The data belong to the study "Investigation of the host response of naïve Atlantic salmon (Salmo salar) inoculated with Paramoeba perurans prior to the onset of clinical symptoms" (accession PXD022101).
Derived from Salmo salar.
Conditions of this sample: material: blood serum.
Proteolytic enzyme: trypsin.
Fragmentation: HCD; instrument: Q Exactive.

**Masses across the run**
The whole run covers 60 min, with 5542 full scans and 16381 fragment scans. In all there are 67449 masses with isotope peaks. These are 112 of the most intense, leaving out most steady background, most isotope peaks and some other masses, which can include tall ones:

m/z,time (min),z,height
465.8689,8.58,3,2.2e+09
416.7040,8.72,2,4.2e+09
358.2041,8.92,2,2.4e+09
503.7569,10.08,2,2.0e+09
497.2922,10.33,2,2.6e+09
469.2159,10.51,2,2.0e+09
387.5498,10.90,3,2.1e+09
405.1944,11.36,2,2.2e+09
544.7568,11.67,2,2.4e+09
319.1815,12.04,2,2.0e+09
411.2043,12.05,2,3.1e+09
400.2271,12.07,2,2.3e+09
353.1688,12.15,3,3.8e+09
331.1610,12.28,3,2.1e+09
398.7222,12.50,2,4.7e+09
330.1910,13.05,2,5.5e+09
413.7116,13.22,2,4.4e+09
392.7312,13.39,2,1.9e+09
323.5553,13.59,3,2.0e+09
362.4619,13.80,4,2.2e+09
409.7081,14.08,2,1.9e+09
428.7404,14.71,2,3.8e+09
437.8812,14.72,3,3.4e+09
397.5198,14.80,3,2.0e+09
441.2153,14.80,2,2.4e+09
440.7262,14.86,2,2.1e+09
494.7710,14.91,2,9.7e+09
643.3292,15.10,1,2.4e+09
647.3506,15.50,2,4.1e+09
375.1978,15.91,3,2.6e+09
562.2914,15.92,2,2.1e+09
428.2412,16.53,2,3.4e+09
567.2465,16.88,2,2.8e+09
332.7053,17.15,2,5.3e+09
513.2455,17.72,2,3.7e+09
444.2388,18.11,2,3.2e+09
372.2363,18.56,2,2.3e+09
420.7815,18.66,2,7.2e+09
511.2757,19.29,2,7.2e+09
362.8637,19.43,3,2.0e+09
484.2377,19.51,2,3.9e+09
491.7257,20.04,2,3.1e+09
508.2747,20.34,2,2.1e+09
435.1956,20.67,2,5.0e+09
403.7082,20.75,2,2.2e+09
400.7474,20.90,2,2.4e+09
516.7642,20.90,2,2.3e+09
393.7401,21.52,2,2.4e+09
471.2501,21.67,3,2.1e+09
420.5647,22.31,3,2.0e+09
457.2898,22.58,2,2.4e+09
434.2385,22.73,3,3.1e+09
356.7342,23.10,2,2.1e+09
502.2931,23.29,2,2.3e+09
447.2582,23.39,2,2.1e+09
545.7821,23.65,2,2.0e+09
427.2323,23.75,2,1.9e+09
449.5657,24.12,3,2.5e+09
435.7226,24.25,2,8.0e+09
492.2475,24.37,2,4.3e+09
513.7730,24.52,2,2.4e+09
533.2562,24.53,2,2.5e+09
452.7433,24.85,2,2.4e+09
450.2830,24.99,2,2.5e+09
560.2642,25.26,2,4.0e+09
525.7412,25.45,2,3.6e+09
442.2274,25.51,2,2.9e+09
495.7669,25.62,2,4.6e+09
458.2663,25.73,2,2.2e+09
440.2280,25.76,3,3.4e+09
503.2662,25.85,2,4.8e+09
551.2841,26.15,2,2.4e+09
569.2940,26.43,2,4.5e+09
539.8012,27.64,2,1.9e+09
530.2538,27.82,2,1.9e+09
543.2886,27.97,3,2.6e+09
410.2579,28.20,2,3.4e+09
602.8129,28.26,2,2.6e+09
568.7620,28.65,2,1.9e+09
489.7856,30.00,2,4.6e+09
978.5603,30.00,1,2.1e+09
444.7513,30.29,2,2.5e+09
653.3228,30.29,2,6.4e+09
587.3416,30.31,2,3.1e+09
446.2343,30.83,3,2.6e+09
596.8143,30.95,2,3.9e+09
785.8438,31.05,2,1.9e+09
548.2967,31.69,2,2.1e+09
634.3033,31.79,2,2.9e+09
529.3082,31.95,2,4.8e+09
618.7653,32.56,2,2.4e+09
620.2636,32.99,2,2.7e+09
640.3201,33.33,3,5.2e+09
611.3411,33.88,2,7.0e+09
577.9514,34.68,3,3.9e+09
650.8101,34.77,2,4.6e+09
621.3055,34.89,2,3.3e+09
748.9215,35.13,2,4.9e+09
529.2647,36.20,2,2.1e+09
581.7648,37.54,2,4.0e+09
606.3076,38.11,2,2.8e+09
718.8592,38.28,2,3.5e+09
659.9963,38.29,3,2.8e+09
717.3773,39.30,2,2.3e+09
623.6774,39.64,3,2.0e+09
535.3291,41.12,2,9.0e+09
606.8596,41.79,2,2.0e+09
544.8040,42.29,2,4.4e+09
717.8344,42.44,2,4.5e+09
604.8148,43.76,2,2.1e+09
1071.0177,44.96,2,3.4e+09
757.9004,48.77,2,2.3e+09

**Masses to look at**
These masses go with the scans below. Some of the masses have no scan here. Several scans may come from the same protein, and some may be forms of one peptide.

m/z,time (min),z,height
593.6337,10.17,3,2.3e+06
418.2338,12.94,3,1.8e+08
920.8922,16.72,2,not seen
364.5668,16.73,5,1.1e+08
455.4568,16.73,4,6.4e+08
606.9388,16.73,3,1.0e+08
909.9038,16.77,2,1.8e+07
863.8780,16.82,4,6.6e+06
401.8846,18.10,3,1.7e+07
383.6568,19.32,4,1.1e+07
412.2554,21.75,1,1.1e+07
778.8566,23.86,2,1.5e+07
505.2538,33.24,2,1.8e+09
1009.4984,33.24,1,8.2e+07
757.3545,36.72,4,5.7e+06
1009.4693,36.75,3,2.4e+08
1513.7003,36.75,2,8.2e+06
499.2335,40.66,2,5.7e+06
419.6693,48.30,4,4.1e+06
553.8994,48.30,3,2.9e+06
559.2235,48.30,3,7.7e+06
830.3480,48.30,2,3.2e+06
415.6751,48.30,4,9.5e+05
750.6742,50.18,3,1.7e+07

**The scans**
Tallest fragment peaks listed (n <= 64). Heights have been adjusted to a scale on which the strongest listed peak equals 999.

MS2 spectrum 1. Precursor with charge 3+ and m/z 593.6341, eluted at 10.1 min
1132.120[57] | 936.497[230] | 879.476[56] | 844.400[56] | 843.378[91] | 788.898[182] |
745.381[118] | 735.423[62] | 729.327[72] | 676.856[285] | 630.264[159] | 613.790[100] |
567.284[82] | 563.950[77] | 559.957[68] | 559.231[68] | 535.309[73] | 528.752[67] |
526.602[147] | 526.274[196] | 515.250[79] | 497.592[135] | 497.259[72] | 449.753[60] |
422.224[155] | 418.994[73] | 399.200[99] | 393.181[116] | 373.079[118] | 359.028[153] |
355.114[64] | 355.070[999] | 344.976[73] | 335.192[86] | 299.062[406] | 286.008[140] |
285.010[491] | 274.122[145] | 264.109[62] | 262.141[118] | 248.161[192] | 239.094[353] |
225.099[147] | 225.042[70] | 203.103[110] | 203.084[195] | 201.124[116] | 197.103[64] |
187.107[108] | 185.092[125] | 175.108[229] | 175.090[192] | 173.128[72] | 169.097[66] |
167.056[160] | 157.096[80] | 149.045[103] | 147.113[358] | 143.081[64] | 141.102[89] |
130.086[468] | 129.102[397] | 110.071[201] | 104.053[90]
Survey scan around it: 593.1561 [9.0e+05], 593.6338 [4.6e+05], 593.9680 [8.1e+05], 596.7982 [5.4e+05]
Likeliest peptide: TTSHGSSK[Carbamidomethyl]GGSSLLSSTK (65%)
Fragment ions: y(1)-17 130.086 | y(1)-18 129.102 | y(1) 147.113 | y(14)(2+) 676.856 | y(10) 936.497 | a(2) 175.108 | immonium H 110.071 | y(2) 248.161 | y(16)(2+) 788.898 | y(4) 422.224 | b(2)-18 185.092 | a(3) 262.141 | y(15)(2+) 745.381 | b(2) 203.103 | b(13)-18(2+) 613.790 | y(3) 335.192 | y(5) 535.309 | y(15)(3+) 497.259 | y(7) 735.423 | y(9) 879.476

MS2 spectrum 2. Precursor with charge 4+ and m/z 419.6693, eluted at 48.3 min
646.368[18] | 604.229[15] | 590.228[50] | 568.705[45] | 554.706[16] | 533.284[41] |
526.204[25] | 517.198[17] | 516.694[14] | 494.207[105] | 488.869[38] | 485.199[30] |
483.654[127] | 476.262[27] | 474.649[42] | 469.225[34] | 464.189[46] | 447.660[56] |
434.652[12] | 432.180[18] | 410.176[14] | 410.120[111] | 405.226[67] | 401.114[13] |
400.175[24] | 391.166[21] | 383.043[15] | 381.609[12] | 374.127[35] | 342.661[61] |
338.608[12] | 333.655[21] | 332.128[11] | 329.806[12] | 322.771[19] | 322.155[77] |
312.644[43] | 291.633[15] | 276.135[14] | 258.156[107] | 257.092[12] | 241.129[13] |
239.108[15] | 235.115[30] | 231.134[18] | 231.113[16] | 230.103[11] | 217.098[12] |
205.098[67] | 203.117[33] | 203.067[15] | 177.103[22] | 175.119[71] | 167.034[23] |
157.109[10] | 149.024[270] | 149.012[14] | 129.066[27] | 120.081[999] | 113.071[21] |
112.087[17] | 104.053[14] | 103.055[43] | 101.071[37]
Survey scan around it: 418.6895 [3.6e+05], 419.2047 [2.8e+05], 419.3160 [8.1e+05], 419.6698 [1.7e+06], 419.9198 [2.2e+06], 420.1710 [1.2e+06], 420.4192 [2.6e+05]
Likeliest peptide: FGADSFGMDLGAFM[Oxidation]R + a calcium ion in place of two protons (+37.947 Da) (site open) (75%)
Fragment ions: immonium F 120.081 | y(2)-64 258.156 | y(9)-64(2+) 494.207 | y(2) 322.155 | y(1) 175.119 | y(3)-64 405.226 | b(2) 205.098 | y(5)-64 533.284 | int. GA-28 101.071 | y(3) 469.225 | y(3)-64(2+) 203.117 | y(3)(2+) 235.115 | y(4)-64 476.262 | int. GA 129.066 | y(9)(2+) 526.204 | a(2) 177.103 | b(4) 391.166 | y(6)-64 646.368 | immonium R-17 112.087 | y(9)-18(2+) 517.198 | int. DS 203.067 | b(3) 276.135 | immonium M 104.053 | y(1)-18 157.109

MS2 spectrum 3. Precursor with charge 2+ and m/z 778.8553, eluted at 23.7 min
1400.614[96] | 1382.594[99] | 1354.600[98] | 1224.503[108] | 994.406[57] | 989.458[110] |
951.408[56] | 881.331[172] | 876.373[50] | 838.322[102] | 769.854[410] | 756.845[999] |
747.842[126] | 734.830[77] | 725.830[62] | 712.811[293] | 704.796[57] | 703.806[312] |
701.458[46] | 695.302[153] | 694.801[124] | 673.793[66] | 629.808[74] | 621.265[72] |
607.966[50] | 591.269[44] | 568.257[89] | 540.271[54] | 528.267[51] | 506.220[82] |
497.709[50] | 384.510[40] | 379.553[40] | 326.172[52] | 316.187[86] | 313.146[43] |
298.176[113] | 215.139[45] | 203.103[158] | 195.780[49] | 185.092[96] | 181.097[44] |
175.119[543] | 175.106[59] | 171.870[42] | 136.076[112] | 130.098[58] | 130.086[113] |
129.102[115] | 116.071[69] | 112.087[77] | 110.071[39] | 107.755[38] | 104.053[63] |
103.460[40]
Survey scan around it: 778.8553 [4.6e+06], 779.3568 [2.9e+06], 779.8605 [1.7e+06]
Likeliest peptide: TTITELGGGGGGGGGGMR and a sodium ion in place of a proton (+21.982 Da), position not fixed by the fragments (40%)
Fragment ions: y(1) 175.119 | precursor-18(2+) 769.854 | b(2) 203.103 | b(3)-18 298.176 | y(13) 989.458 | y(15)-17 1224.503 | b(17) 1382.594 | y(16) 1354.600 | b(2)-18 185.092 | b(5) 568.257 | b(3) 316.187 | immonium R-17 112.087 | y(15)(2+) 621.265 | immonium M 104.053 | a(2) 175.106 | y(12) 876.373 | y(7) 591.269

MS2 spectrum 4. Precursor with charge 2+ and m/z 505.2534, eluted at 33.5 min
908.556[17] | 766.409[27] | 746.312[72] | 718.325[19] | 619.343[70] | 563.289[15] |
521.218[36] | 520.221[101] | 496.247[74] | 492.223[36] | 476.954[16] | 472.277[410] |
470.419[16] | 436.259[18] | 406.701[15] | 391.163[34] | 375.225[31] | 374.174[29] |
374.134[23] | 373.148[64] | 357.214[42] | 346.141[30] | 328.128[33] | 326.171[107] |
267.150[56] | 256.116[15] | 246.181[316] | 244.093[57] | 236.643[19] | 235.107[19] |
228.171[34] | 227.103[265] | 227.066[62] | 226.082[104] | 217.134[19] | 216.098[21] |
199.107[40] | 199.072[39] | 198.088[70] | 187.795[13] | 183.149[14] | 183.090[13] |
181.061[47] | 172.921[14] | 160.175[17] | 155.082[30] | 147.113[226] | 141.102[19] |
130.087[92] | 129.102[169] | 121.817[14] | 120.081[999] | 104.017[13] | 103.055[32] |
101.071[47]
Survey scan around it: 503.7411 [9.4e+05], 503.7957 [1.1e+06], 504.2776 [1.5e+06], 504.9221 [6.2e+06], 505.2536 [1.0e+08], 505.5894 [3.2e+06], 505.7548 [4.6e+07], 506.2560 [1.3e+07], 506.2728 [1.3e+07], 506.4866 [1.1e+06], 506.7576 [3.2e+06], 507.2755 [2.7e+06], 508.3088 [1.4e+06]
Likeliest peptide: QDFFPEVK (99%)
Fragment ions: immonium F 120.081 | y(4) 472.277 | y(2) 246.181 | int. PE 227.103 | y(1) 147.113 | y(1)-18 129.102 | int. PEV 326.171 | b(2)-18 226.082 | b(4)-18 520.221 | y(1)-17 130.087 | precursor-18(2+) 496.247 | b(6)-18 746.312 | y(5) 619.343 | b(3)-18 373.148 | b(2)-17 227.066 | b(2) 244.093 | a(1) 101.071 | y(3)-18 357.214 | int. PE-28 199.107 | b(3) 391.163 | y(2)-18 228.171 | y(3) 375.225 | int. FPE 374.174 | y(6) 766.409 | b(3)-17 374.134 | a(2) 216.098 | y(4)(2+) 236.643

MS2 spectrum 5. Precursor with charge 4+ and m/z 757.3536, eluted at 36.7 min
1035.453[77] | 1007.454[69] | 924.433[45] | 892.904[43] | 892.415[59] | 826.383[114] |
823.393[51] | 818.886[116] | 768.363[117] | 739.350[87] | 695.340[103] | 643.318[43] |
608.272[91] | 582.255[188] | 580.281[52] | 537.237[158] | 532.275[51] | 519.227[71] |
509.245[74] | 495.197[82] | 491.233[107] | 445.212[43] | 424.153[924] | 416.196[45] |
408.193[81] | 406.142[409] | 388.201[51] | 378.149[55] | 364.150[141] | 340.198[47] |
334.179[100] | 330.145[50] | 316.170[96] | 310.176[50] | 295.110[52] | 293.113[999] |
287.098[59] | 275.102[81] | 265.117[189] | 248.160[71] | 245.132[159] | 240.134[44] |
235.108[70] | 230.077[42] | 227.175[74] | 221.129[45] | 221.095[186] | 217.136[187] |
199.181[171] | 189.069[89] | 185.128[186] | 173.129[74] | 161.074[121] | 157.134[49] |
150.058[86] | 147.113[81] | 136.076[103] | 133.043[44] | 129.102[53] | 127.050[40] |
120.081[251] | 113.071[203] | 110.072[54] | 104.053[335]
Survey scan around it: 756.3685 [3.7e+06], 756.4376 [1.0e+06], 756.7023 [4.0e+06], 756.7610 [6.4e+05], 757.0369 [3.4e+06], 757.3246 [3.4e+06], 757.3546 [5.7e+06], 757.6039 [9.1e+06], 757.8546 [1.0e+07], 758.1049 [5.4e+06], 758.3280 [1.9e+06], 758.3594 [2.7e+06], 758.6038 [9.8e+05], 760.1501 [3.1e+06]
Likeliest peptide: GMGGLGGGLGSLGGGDFTSTGHQTTQISSC[Carbamidomethyl]TK (90%)
Fragment ions: immonium M 104.053 | immonium F 120.081 | y(5) 582.255 | int. DFT 364.150 | a(2) 161.074 | y(14)(2+) 768.363 | y(15)(2+) 818.886 | b(11)-18 826.383 | y(6) 695.340 | b(2) 189.069 | b(10)-18 739.350 | y(1) 147.113 | y(3) 408.193 | y(20)(2+) 1035.453 | y(2) 248.160 | int. GGGD 287.098 | y(16)(2+) 892.415 | immonium H 110.072 | y(1)-18 129.102 | y(7) 823.393 | a(5) 388.201 | y(8) 924.433 | b(5) 416.196 | immonium C(cam) 133.043 | int. GGD 230.077

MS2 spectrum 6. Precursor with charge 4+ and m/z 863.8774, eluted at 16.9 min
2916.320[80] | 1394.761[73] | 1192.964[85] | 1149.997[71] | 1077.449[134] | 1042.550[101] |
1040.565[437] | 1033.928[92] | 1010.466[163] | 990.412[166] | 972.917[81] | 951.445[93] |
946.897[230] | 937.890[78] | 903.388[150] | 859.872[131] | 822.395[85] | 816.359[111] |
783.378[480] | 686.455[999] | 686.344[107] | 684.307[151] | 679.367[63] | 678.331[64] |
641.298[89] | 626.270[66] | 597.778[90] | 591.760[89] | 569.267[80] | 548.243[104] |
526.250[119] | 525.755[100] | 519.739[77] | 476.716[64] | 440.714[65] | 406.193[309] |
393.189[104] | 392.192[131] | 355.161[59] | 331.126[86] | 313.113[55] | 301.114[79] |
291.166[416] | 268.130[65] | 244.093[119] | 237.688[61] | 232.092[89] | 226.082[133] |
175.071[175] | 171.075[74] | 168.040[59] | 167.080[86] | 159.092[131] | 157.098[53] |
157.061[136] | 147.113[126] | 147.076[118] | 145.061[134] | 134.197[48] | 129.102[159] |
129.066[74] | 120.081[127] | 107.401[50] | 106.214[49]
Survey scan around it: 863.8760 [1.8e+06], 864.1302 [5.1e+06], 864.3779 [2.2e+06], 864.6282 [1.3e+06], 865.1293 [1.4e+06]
Likeliest peptide: VPGTHYQPSTSGSSSSSSSSSSSSWSTGSGSKDGSK (90%)
Fragment ions: b(7) 783.378 | y(3) 291.166 | y(4) 406.193 | y(20)(2+) 946.897 | int. SS 175.071 | y(21)(2+) 990.412 | y(11) 1010.466 | y(1)-18 129.102 | int. PGTHYQ 684.307 | y(19)(2+) 903.388 | int. SS-18 157.061 | int. SG 145.061 | y(23)(2+) 1077.449 | immonium W 159.092 | b(7)(2+) 392.192 | y(18)(2+) 859.872 | y(1) 147.113 | b(10)-17(2+) 526.250 | int. SS-28 147.076 | y(17)(2+) 816.359 | int. PGTH 393.189 | b(10)-18(2+) 525.755 | y(22)(2+) 1033.928 | b(12)-18(2+) 597.778 | int. SGS 232.092 | b(13)-18(2+) 641.298 | y(9) 822.395 | b(11)-18(2+) 569.267 | y(20)-18(2+) 937.890 | b(8)(2+) 440.714 | y(7) 678.331

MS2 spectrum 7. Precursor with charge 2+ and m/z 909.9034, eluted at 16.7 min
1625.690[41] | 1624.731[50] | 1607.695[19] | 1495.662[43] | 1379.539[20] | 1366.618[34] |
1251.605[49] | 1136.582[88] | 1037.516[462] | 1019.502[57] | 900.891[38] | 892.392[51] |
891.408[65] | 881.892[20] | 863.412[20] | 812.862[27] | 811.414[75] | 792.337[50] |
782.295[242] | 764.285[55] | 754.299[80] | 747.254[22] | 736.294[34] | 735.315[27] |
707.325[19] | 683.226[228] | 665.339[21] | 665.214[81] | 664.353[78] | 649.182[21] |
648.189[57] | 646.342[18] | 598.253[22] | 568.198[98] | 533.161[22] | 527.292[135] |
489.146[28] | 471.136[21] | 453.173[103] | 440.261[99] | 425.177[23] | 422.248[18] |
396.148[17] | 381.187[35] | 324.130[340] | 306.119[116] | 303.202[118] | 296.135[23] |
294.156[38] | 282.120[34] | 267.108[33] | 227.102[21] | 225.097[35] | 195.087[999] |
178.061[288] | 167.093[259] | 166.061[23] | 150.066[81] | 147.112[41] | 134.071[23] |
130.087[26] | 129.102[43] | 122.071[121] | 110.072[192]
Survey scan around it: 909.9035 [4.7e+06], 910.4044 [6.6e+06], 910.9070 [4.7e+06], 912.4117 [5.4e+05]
Likeliest peptide: GHEEDDVPEFHSHGVK (99%)
Fragment ions: b(2) 195.087 | y(9) 1037.516 | b(3) 324.130 | a(2) 167.093 | b(7) 782.295 | b(6) 683.226 | immonium H 110.072 | y(5) 527.292 | y(3) 303.202 | b(3)-18 306.119 | b(4) 453.173 | y(4) 440.261 | b(5) 568.198 | y(10) 1136.582 | b(6)-18 665.214 | a(7) 754.299 | y(6) 664.353 | y(7) 811.414 | y(9)-18 1019.502 | b(7)-18 764.285 | y(14) 1624.731 | y(11) 1251.605 | y(13) 1495.662 | y(1)-18 129.102 | y(1) 147.112 | int. HGV 294.156 | precursor-18(2+) 900.891 | int. SHGV 381.187 | int. HS 225.097 | int. SHG 282.120 | int. HE 267.108 | int. EEDD 489.146 | y(14)(2+) 812.862 | int. PEFHSH 735.315 | y(1)-17 130.087 | a(3) 296.135 | a(4) 425.177 | int. PE 227.102 | b(12) 1379.539 | y(14)-17 1607.695 | y(4)-18 422.248 | y(6)-18 646.342 | int. HEE 396.148

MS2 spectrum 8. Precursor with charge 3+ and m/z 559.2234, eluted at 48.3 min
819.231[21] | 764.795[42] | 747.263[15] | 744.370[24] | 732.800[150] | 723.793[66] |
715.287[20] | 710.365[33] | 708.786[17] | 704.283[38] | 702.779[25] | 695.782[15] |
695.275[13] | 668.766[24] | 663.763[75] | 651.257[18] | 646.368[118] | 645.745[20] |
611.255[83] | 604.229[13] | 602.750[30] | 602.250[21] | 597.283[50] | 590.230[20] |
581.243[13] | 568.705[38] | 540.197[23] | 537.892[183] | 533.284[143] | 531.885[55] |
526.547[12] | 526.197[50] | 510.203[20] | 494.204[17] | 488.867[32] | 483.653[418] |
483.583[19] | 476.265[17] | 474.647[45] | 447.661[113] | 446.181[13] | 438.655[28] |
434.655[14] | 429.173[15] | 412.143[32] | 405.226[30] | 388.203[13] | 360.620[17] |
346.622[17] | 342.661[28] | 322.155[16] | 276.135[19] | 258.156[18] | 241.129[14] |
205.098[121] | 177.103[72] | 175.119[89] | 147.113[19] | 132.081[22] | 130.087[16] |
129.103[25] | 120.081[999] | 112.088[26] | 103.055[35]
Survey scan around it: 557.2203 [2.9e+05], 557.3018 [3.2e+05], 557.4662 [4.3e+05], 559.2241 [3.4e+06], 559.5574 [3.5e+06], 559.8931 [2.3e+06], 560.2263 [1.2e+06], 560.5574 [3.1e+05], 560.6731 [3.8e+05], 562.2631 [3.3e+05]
Likeliest peptide: FGADSFGMDLGAFM[Oxidation]R with a calcium ion in place of two protons (+37.947 Da); the site is not settled (75%)
Fragment ions: immonium F 120.081 | precursor-64(3+) 537.892 | y(14)-64(2+) 732.800 | y(5)-64 533.284 | b(2) 205.098 | y(6)-64 646.368 | y(1) 175.119 | a(2) 177.103 | y(5) 597.283 | y(14)(2+) 764.795 | y(6) 710.365 | y(3)-64 405.226 | immonium R-17 112.088 | y(14)(3+) 510.203 | b(3) 276.135 | y(2)-64 258.156 | y(4)-64 476.265 | y(2) 322.155

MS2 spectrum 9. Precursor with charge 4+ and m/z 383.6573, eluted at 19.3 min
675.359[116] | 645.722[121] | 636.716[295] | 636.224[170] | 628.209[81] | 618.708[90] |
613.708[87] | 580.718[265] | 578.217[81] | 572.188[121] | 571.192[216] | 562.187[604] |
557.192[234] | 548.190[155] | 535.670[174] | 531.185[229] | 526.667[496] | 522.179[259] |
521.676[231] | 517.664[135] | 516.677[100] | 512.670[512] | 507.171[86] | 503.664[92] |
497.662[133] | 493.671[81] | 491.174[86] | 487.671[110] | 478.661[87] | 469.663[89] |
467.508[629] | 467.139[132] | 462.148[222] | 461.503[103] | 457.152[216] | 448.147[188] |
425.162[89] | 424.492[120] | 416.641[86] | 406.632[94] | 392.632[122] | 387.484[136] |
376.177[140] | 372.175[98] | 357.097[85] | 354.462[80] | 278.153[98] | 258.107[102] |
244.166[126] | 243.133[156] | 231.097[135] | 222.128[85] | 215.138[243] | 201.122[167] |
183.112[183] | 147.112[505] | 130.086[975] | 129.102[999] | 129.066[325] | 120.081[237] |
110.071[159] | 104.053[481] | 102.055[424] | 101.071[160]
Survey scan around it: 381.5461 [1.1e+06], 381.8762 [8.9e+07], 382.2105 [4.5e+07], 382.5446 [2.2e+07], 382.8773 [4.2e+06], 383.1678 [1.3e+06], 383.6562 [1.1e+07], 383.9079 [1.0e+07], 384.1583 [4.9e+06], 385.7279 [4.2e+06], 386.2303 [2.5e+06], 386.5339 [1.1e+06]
Likeliest peptide: IEEVSSGPGC[Carbamidomethyl]EAMK + a calcium ion in place of two protons (+37.947 Da) (site open) (40%)
Fragment ions: y(1)-18 129.102 | y(1)-17 130.086 | y(1) 147.112 | immonium M 104.053 | immonium E 102.055 | y(11)(2+) 580.718 | y(10)-18(2+) 522.179 | a(2) 215.138 | y(10)(2+) 531.185 | b(2) 243.133 | y(9)(2+) 487.671 | b(3) 372.175 | y(2) 278.153 | y(9)-18(2+) 478.661

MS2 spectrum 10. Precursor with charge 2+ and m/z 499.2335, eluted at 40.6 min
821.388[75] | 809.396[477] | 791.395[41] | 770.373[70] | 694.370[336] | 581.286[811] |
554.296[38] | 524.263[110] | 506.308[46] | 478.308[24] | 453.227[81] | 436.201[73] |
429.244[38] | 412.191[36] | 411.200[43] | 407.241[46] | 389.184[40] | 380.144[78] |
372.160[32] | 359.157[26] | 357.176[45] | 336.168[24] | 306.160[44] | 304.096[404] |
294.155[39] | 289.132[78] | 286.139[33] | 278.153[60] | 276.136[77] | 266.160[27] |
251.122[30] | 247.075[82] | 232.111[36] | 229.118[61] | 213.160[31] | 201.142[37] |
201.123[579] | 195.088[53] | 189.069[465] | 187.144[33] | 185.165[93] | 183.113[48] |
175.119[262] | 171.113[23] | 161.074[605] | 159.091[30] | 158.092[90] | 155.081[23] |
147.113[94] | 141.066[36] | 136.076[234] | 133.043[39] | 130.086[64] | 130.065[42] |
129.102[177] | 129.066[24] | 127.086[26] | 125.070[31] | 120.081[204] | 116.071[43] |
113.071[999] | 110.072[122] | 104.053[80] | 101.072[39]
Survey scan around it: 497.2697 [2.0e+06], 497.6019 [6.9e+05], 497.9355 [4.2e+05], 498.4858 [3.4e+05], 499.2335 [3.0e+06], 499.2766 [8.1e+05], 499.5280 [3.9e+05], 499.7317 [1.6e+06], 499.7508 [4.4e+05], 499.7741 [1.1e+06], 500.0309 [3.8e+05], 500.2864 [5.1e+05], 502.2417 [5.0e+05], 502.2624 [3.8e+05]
Likeliest peptide: GMDLGAFMR (99%)
Fragment ions: y(5) 581.286 | a(2) 161.074 | int. DL-28 201.123 | y(7) 809.396 | b(2) 189.069 | b(3) 304.096 | y(6) 694.370 | y(1) 175.119 | immonium F 120.081 | y(4) 524.263 | y(1)-17 158.092 | int. MD 247.075 | y(3) 453.227 | immonium M 104.053 | y(2)-17 289.132 | int. GAF 276.136 | y(3)-17 436.201 | int. DL 229.118 | int. DLGA 357.176 | y(2) 306.160 | int. GA-28 101.072 | int. DLG 286.139 | int. GA 129.066 | int. LG 171.113

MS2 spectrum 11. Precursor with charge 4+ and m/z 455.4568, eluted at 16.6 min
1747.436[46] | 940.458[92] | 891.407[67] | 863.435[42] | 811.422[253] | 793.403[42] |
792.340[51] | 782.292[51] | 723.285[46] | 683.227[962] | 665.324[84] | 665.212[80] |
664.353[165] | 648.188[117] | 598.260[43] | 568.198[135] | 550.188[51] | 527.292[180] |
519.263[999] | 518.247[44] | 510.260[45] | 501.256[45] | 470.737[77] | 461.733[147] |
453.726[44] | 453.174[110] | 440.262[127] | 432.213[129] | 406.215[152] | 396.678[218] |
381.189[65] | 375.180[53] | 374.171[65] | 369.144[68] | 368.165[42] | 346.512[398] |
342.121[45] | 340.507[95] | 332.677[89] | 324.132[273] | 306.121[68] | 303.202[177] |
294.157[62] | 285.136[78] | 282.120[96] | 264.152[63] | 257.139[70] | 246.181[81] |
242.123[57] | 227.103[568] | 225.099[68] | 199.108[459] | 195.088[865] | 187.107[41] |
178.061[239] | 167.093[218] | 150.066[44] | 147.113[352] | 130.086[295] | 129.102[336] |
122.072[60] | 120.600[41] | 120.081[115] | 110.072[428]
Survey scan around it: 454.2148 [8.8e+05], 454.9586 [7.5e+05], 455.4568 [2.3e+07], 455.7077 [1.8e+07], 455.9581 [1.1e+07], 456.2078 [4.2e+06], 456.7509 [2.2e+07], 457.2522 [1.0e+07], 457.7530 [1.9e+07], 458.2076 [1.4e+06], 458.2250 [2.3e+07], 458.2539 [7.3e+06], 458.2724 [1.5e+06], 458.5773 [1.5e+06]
Same neutral mass as scan 7, at another charge and at about the same time. The peaks in common include that scan's b(6), b(7), y(1), y(3), y(4), y(5), y(6) and y(7).
Likeliest peptide: GHEEDDVPEFHSHGVK (99%)
Fragment ions: y(9)(2+) 519.263 | b(6) 683.227 | b(2) 195.088 | int. PE 227.103 | int. PE-28 199.108 | immonium H 110.072 | y(9)(3+) 346.512 | y(1) 147.113 | y(1)-18 129.102 | y(1)-17 130.086 | b(3) 324.132 | y(7) 811.422 | a(2) 167.093 | y(5) 527.292 | y(3) 303.202 | y(6) 664.353 | y(7)(2+) 406.215 | y(8)-18(2+) 461.733 | b(5) 568.198 | y(4) 440.262 | immonium F 120.081 | b(4) 453.174 | int. SHG 282.120 | y(8) 940.458 | y(6)(2+) 332.677 | y(2) 246.181 | b(6)-18 665.212 | int. FH 285.136 | y(8)(2+) 470.737 | int. FH-28 257.139 | int. HS 225.099 | b(3)-18 306.121 | int. SHGV 381.189 | int. PEF 374.171 | y(5)(2+) 264.152 | int. HGV 294.157 | b(7) 782.292 | b(5)-18 550.188 | b(6)(2+) 342.121 | int. PEFHS 598.260 | y(7)-18 793.403

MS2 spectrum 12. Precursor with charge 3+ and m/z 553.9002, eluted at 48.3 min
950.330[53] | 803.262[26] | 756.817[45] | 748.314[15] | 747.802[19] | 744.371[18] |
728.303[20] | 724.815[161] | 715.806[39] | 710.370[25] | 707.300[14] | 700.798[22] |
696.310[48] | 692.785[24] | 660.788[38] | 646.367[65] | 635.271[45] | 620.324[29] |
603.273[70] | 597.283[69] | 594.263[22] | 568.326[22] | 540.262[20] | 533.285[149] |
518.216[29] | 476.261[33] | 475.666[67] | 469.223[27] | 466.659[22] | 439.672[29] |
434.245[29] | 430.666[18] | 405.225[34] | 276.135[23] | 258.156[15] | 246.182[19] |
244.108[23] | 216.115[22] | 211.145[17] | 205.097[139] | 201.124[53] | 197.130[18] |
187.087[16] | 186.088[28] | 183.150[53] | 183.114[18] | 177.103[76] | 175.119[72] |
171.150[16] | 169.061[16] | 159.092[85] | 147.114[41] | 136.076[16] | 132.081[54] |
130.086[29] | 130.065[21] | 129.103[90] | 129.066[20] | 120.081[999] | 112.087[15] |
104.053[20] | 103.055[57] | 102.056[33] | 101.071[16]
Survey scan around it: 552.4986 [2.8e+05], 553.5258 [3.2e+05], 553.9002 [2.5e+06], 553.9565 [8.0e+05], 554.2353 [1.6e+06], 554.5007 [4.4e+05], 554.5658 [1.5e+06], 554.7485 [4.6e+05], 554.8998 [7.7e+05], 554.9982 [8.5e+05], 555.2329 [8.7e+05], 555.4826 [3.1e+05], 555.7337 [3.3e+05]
Likeliest peptide: FGADSFGMDLGAFM[Oxidation]R, carrying a sodium ion in place of a proton (+21.982 Da) at an undetermined site (90%)
Fragment ions: immonium F 120.081 | y(14)-64(2+) 724.815 | y(5)-64 533.285 | b(2) 205.097 | a(2) 177.103 | y(1) 175.119 | y(11)-64(2+) 603.273 | y(5) 597.283 | y(6)-64 646.367 | b(9) 950.330 | y(13)-64(2+) 696.310 | y(11)(2+) 635.271 | y(14)(2+) 756.817 | y(12)-64(2+) 660.788 | y(3)-64 405.225 | y(4)-64 476.261 | y(9)(2+) 518.216 | y(3) 469.223 | y(6) 710.370 | y(12)(2+) 692.785 | b(3) 276.135 | immonium M 104.053 | int. GA 129.066 | y(13)(2+) 728.303 | y(4) 540.262 | y(14)-18(2+) 747.802 | b(2)-18 187.087 | int. GA-28 101.071 | y(14)-17(2+) 748.314 | y(2)-64 258.156 | immonium R-17 112.087

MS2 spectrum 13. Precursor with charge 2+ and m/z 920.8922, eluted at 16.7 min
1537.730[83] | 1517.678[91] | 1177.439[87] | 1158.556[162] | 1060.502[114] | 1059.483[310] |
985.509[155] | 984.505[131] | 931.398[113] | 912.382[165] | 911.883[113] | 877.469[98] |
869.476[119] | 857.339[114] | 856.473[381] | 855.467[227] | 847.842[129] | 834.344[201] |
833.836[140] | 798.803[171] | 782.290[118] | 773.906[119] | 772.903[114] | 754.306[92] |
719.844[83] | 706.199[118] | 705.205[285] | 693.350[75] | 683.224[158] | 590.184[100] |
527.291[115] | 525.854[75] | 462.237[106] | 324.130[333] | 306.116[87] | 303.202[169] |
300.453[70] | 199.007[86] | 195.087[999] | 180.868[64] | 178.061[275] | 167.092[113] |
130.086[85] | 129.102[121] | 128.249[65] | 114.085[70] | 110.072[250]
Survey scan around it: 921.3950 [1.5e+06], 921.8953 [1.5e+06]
Against scan 11, the neutral mass is about 21.97 Da heavier. Recurring here: scan 11's b(2), b(3), b(6), b(7), y(3) and y(5).
Likeliest peptide: GHEEDDVPEFHSHGVK and a sodium ion in place of a proton (+21.982 Da), position not fixed by the fragments (90%)
Fragment ions: b(2) 195.087 | b(3) 324.130 | immonium H 110.072 | y(3) 303.202 | precursor-17(2+) 912.382 | y(10) 1158.556 | b(6) 683.224 | b(15)(2+) 847.842 | y(1)-18 129.102 | b(7) 782.290 | y(5) 527.291 | a(2) 167.092 | precursor-18(2+) 911.883 | b(3)-18 306.116 | b(10) 1177.439 | y(1)-17 130.086

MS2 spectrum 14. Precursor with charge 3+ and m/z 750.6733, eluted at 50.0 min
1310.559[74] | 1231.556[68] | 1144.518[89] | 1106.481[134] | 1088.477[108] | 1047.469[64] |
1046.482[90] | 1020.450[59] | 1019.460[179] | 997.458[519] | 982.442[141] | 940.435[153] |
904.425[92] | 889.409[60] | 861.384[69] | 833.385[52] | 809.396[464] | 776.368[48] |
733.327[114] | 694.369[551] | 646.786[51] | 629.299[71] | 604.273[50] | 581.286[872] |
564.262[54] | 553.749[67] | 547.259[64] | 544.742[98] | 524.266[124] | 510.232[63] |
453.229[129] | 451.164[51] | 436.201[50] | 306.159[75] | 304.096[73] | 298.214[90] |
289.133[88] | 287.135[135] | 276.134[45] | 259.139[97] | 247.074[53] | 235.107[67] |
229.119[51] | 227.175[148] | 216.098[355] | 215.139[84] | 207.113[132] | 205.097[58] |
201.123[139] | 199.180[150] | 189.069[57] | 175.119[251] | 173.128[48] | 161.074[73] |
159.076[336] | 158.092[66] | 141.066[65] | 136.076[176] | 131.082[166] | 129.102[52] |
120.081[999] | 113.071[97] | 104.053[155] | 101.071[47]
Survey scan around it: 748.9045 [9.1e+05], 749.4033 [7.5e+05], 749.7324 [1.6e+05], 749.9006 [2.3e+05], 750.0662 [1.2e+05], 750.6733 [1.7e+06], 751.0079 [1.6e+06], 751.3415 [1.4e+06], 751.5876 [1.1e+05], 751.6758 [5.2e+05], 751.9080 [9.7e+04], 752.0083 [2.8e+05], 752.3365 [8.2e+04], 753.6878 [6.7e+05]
Compared with scan 10, the neutral mass is about 1252.55 Da heavier. Shared peaks include that scan's y(1), y(2), y(3), y(4), y(5), y(6) and y(7).
Likeliest peptide: TGGAADRFGADSFGMDLGAFMR (99%)
Fragment ions: immonium F 120.081 | y(5) 581.286 | y(6) 694.369 | y(9) 997.458 | y(7) 809.396 | b(3) 216.098 | b(2) 159.076 | y(1) 175.119 | b(11) 1019.460 | a(2) 131.082 | immonium M 104.053 | y(8) 940.435 | y(18)(2+) 982.442 | int. DL-28 201.123 | b(4) 287.135 | b(12) 1106.481 | int. SF-28 207.113 | y(3) 453.229 | y(4) 524.266 | b(12)-18 1088.477 | b(12)-18(2+) 544.742 | a(4) 259.139 | b(10) 904.425 | y(20)(2+) 1046.482 | y(10) 1144.518 | y(2)-17 289.133 | y(2) 306.159 | b(14) 1310.559 | int. GMD 304.096 | int. GM-28 161.074 | b(7) 629.299 | y(11) 1231.556 | int. SF 235.107 | b(12)(2+) 553.749 | y(1)-17 158.092 | b(2)-18 141.066 | b(11)(2+) 510.232 | y(16)(2+) 889.409 | int. FG 205.097 | int. GM 189.069 | y(5)-17 564.262 | int. MD 247.074 | b(9) 833.385 | int. DL 229.119 | b(14)-18(2+) 646.786 | int. FGMD 451.164 | y(3)-17 436.201 | b(8) 776.368 | int. FGA 276.134

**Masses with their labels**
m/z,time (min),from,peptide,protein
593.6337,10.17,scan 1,TTSHGSSK[Carbamidomethyl]GGSSLLSSTK (uncertain),"Fibrinogen alpha chain (A0A1S3N9Y0), if the peptide is right"
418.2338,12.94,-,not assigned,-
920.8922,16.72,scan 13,GHEEDDVPEFHSHGVK with a sodium ion in place of a proton (+21.982 Da); the site is not settled,Fibrinogen alpha chain (A0A1S3N9Y0)
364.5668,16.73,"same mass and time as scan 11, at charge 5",GHEEDDVPEFHSHGVK,Fibrinogen alpha chain (A0A1S3N9Y0)
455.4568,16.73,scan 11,GHEEDDVPEFHSHGVK,Fibrinogen alpha chain (A0A1S3N9Y0)
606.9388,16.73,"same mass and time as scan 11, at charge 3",GHEEDDVPEFHSHGVK,Fibrinogen alpha chain (A0A1S3N9Y0)
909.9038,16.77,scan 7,GHEEDDVPEFHSHGVK,Fibrinogen alpha chain (A0A1S3N9Y0)
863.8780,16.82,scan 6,VPGTHYQPSTSGSSSSSSSSSSSSWSTGSGSKDGSK,Fibrinogen alpha chain (A0A1S3N9Y0)
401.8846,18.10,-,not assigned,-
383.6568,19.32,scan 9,IEEVSSGPGC[Carbamidomethyl]EAMK with a calcium ion in place of two protons (+37.947 Da) (unlocalised) (only a guess),"Fibrinogen alpha chain (A0A1S3N9Y0), if the peptide is right"
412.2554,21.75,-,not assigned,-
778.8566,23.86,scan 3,"TTITELGGGGGGGGGGMR plus a sodium ion in place of a proton (+21.982 Da), site not determined (only a guess)","Fibrinogen alpha chain (A0A1S3N9Y0), if the peptide is right"
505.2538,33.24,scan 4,QDFFPEVK,Fibrinogen alpha chain (A0A1S3N9Y0)
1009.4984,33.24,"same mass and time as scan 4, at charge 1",QDFFPEVK,Fibrinogen alpha chain (A0A1S3N9Y0)
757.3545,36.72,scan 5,GMGGLGGGLGSLGGGDFTSTGHQTTQISSC[Carbamidomethyl]TK,Fibrinogen alpha chain (A0A1S3N9Y0)
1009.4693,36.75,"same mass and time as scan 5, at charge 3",GMGGLGGGLGSLGGGDFTSTGHQTTQISSC[Carbamidomethyl]TK,Fibrinogen alpha chain (A0A1S3N9Y0)
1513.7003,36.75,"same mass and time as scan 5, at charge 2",GMGGLGGGLGSLGGGDFTSTGHQTTQISSC[Carbamidomethyl]TK,Fibrinogen alpha chain (A0A1S3N9Y0)
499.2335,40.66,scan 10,GMDLGAFMR,Fibrinogen alpha chain (A0A1S3N9Y0)
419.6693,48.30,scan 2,FGADSFGMDLGAFM[Oxidation]R with a calcium ion in place of two protons (+37.947 Da) (unlocalised) (uncertain),"Fibrinogen alpha chain (A0A1S3N9Y0), if the peptide is right"
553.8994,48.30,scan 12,FGADSFGMDLGAFM[Oxidation]R + a sodium ion in place of a proton (+21.982 Da) (site open),Fibrinogen alpha chain (A0A1S3N9Y0)
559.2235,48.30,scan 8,"FGADSFGMDLGAFM[Oxidation]R plus a calcium ion in place of two protons (+37.947 Da), site not determined (uncertain)","Fibrinogen alpha chain (A0A1S3N9Y0), if the peptide is right"
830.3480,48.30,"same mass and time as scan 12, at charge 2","FGADSFGMDLGAFM[Oxidation]R, carrying a sodium ion in place of a proton (+21.982 Da) at an undetermined site",Fibrinogen alpha chain (A0A1S3N9Y0)
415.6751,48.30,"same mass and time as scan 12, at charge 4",FGADSFGMDLGAFM[Oxidation]R with a sodium ion in place of a proton (+21.982 Da); the site is not settled,Fibrinogen alpha chain (A0A1S3N9Y0)
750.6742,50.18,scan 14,TGGAADRFGADSFGMDLGAFMR,Fibrinogen alpha chain (A0A1S3N9Y0)

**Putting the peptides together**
- Scans 4, 5, 6, 7, 10, 11, 12, 13 and 14: 7 peptides of Fibrinogen alpha chain (LOC106578169, A0A1S3N9Y0). These scans cover residues 245-252, 274-309, 337-368 and 446-483 of its 503 residues. Scans 1, 2, 3, 8 and 9 may belong here too.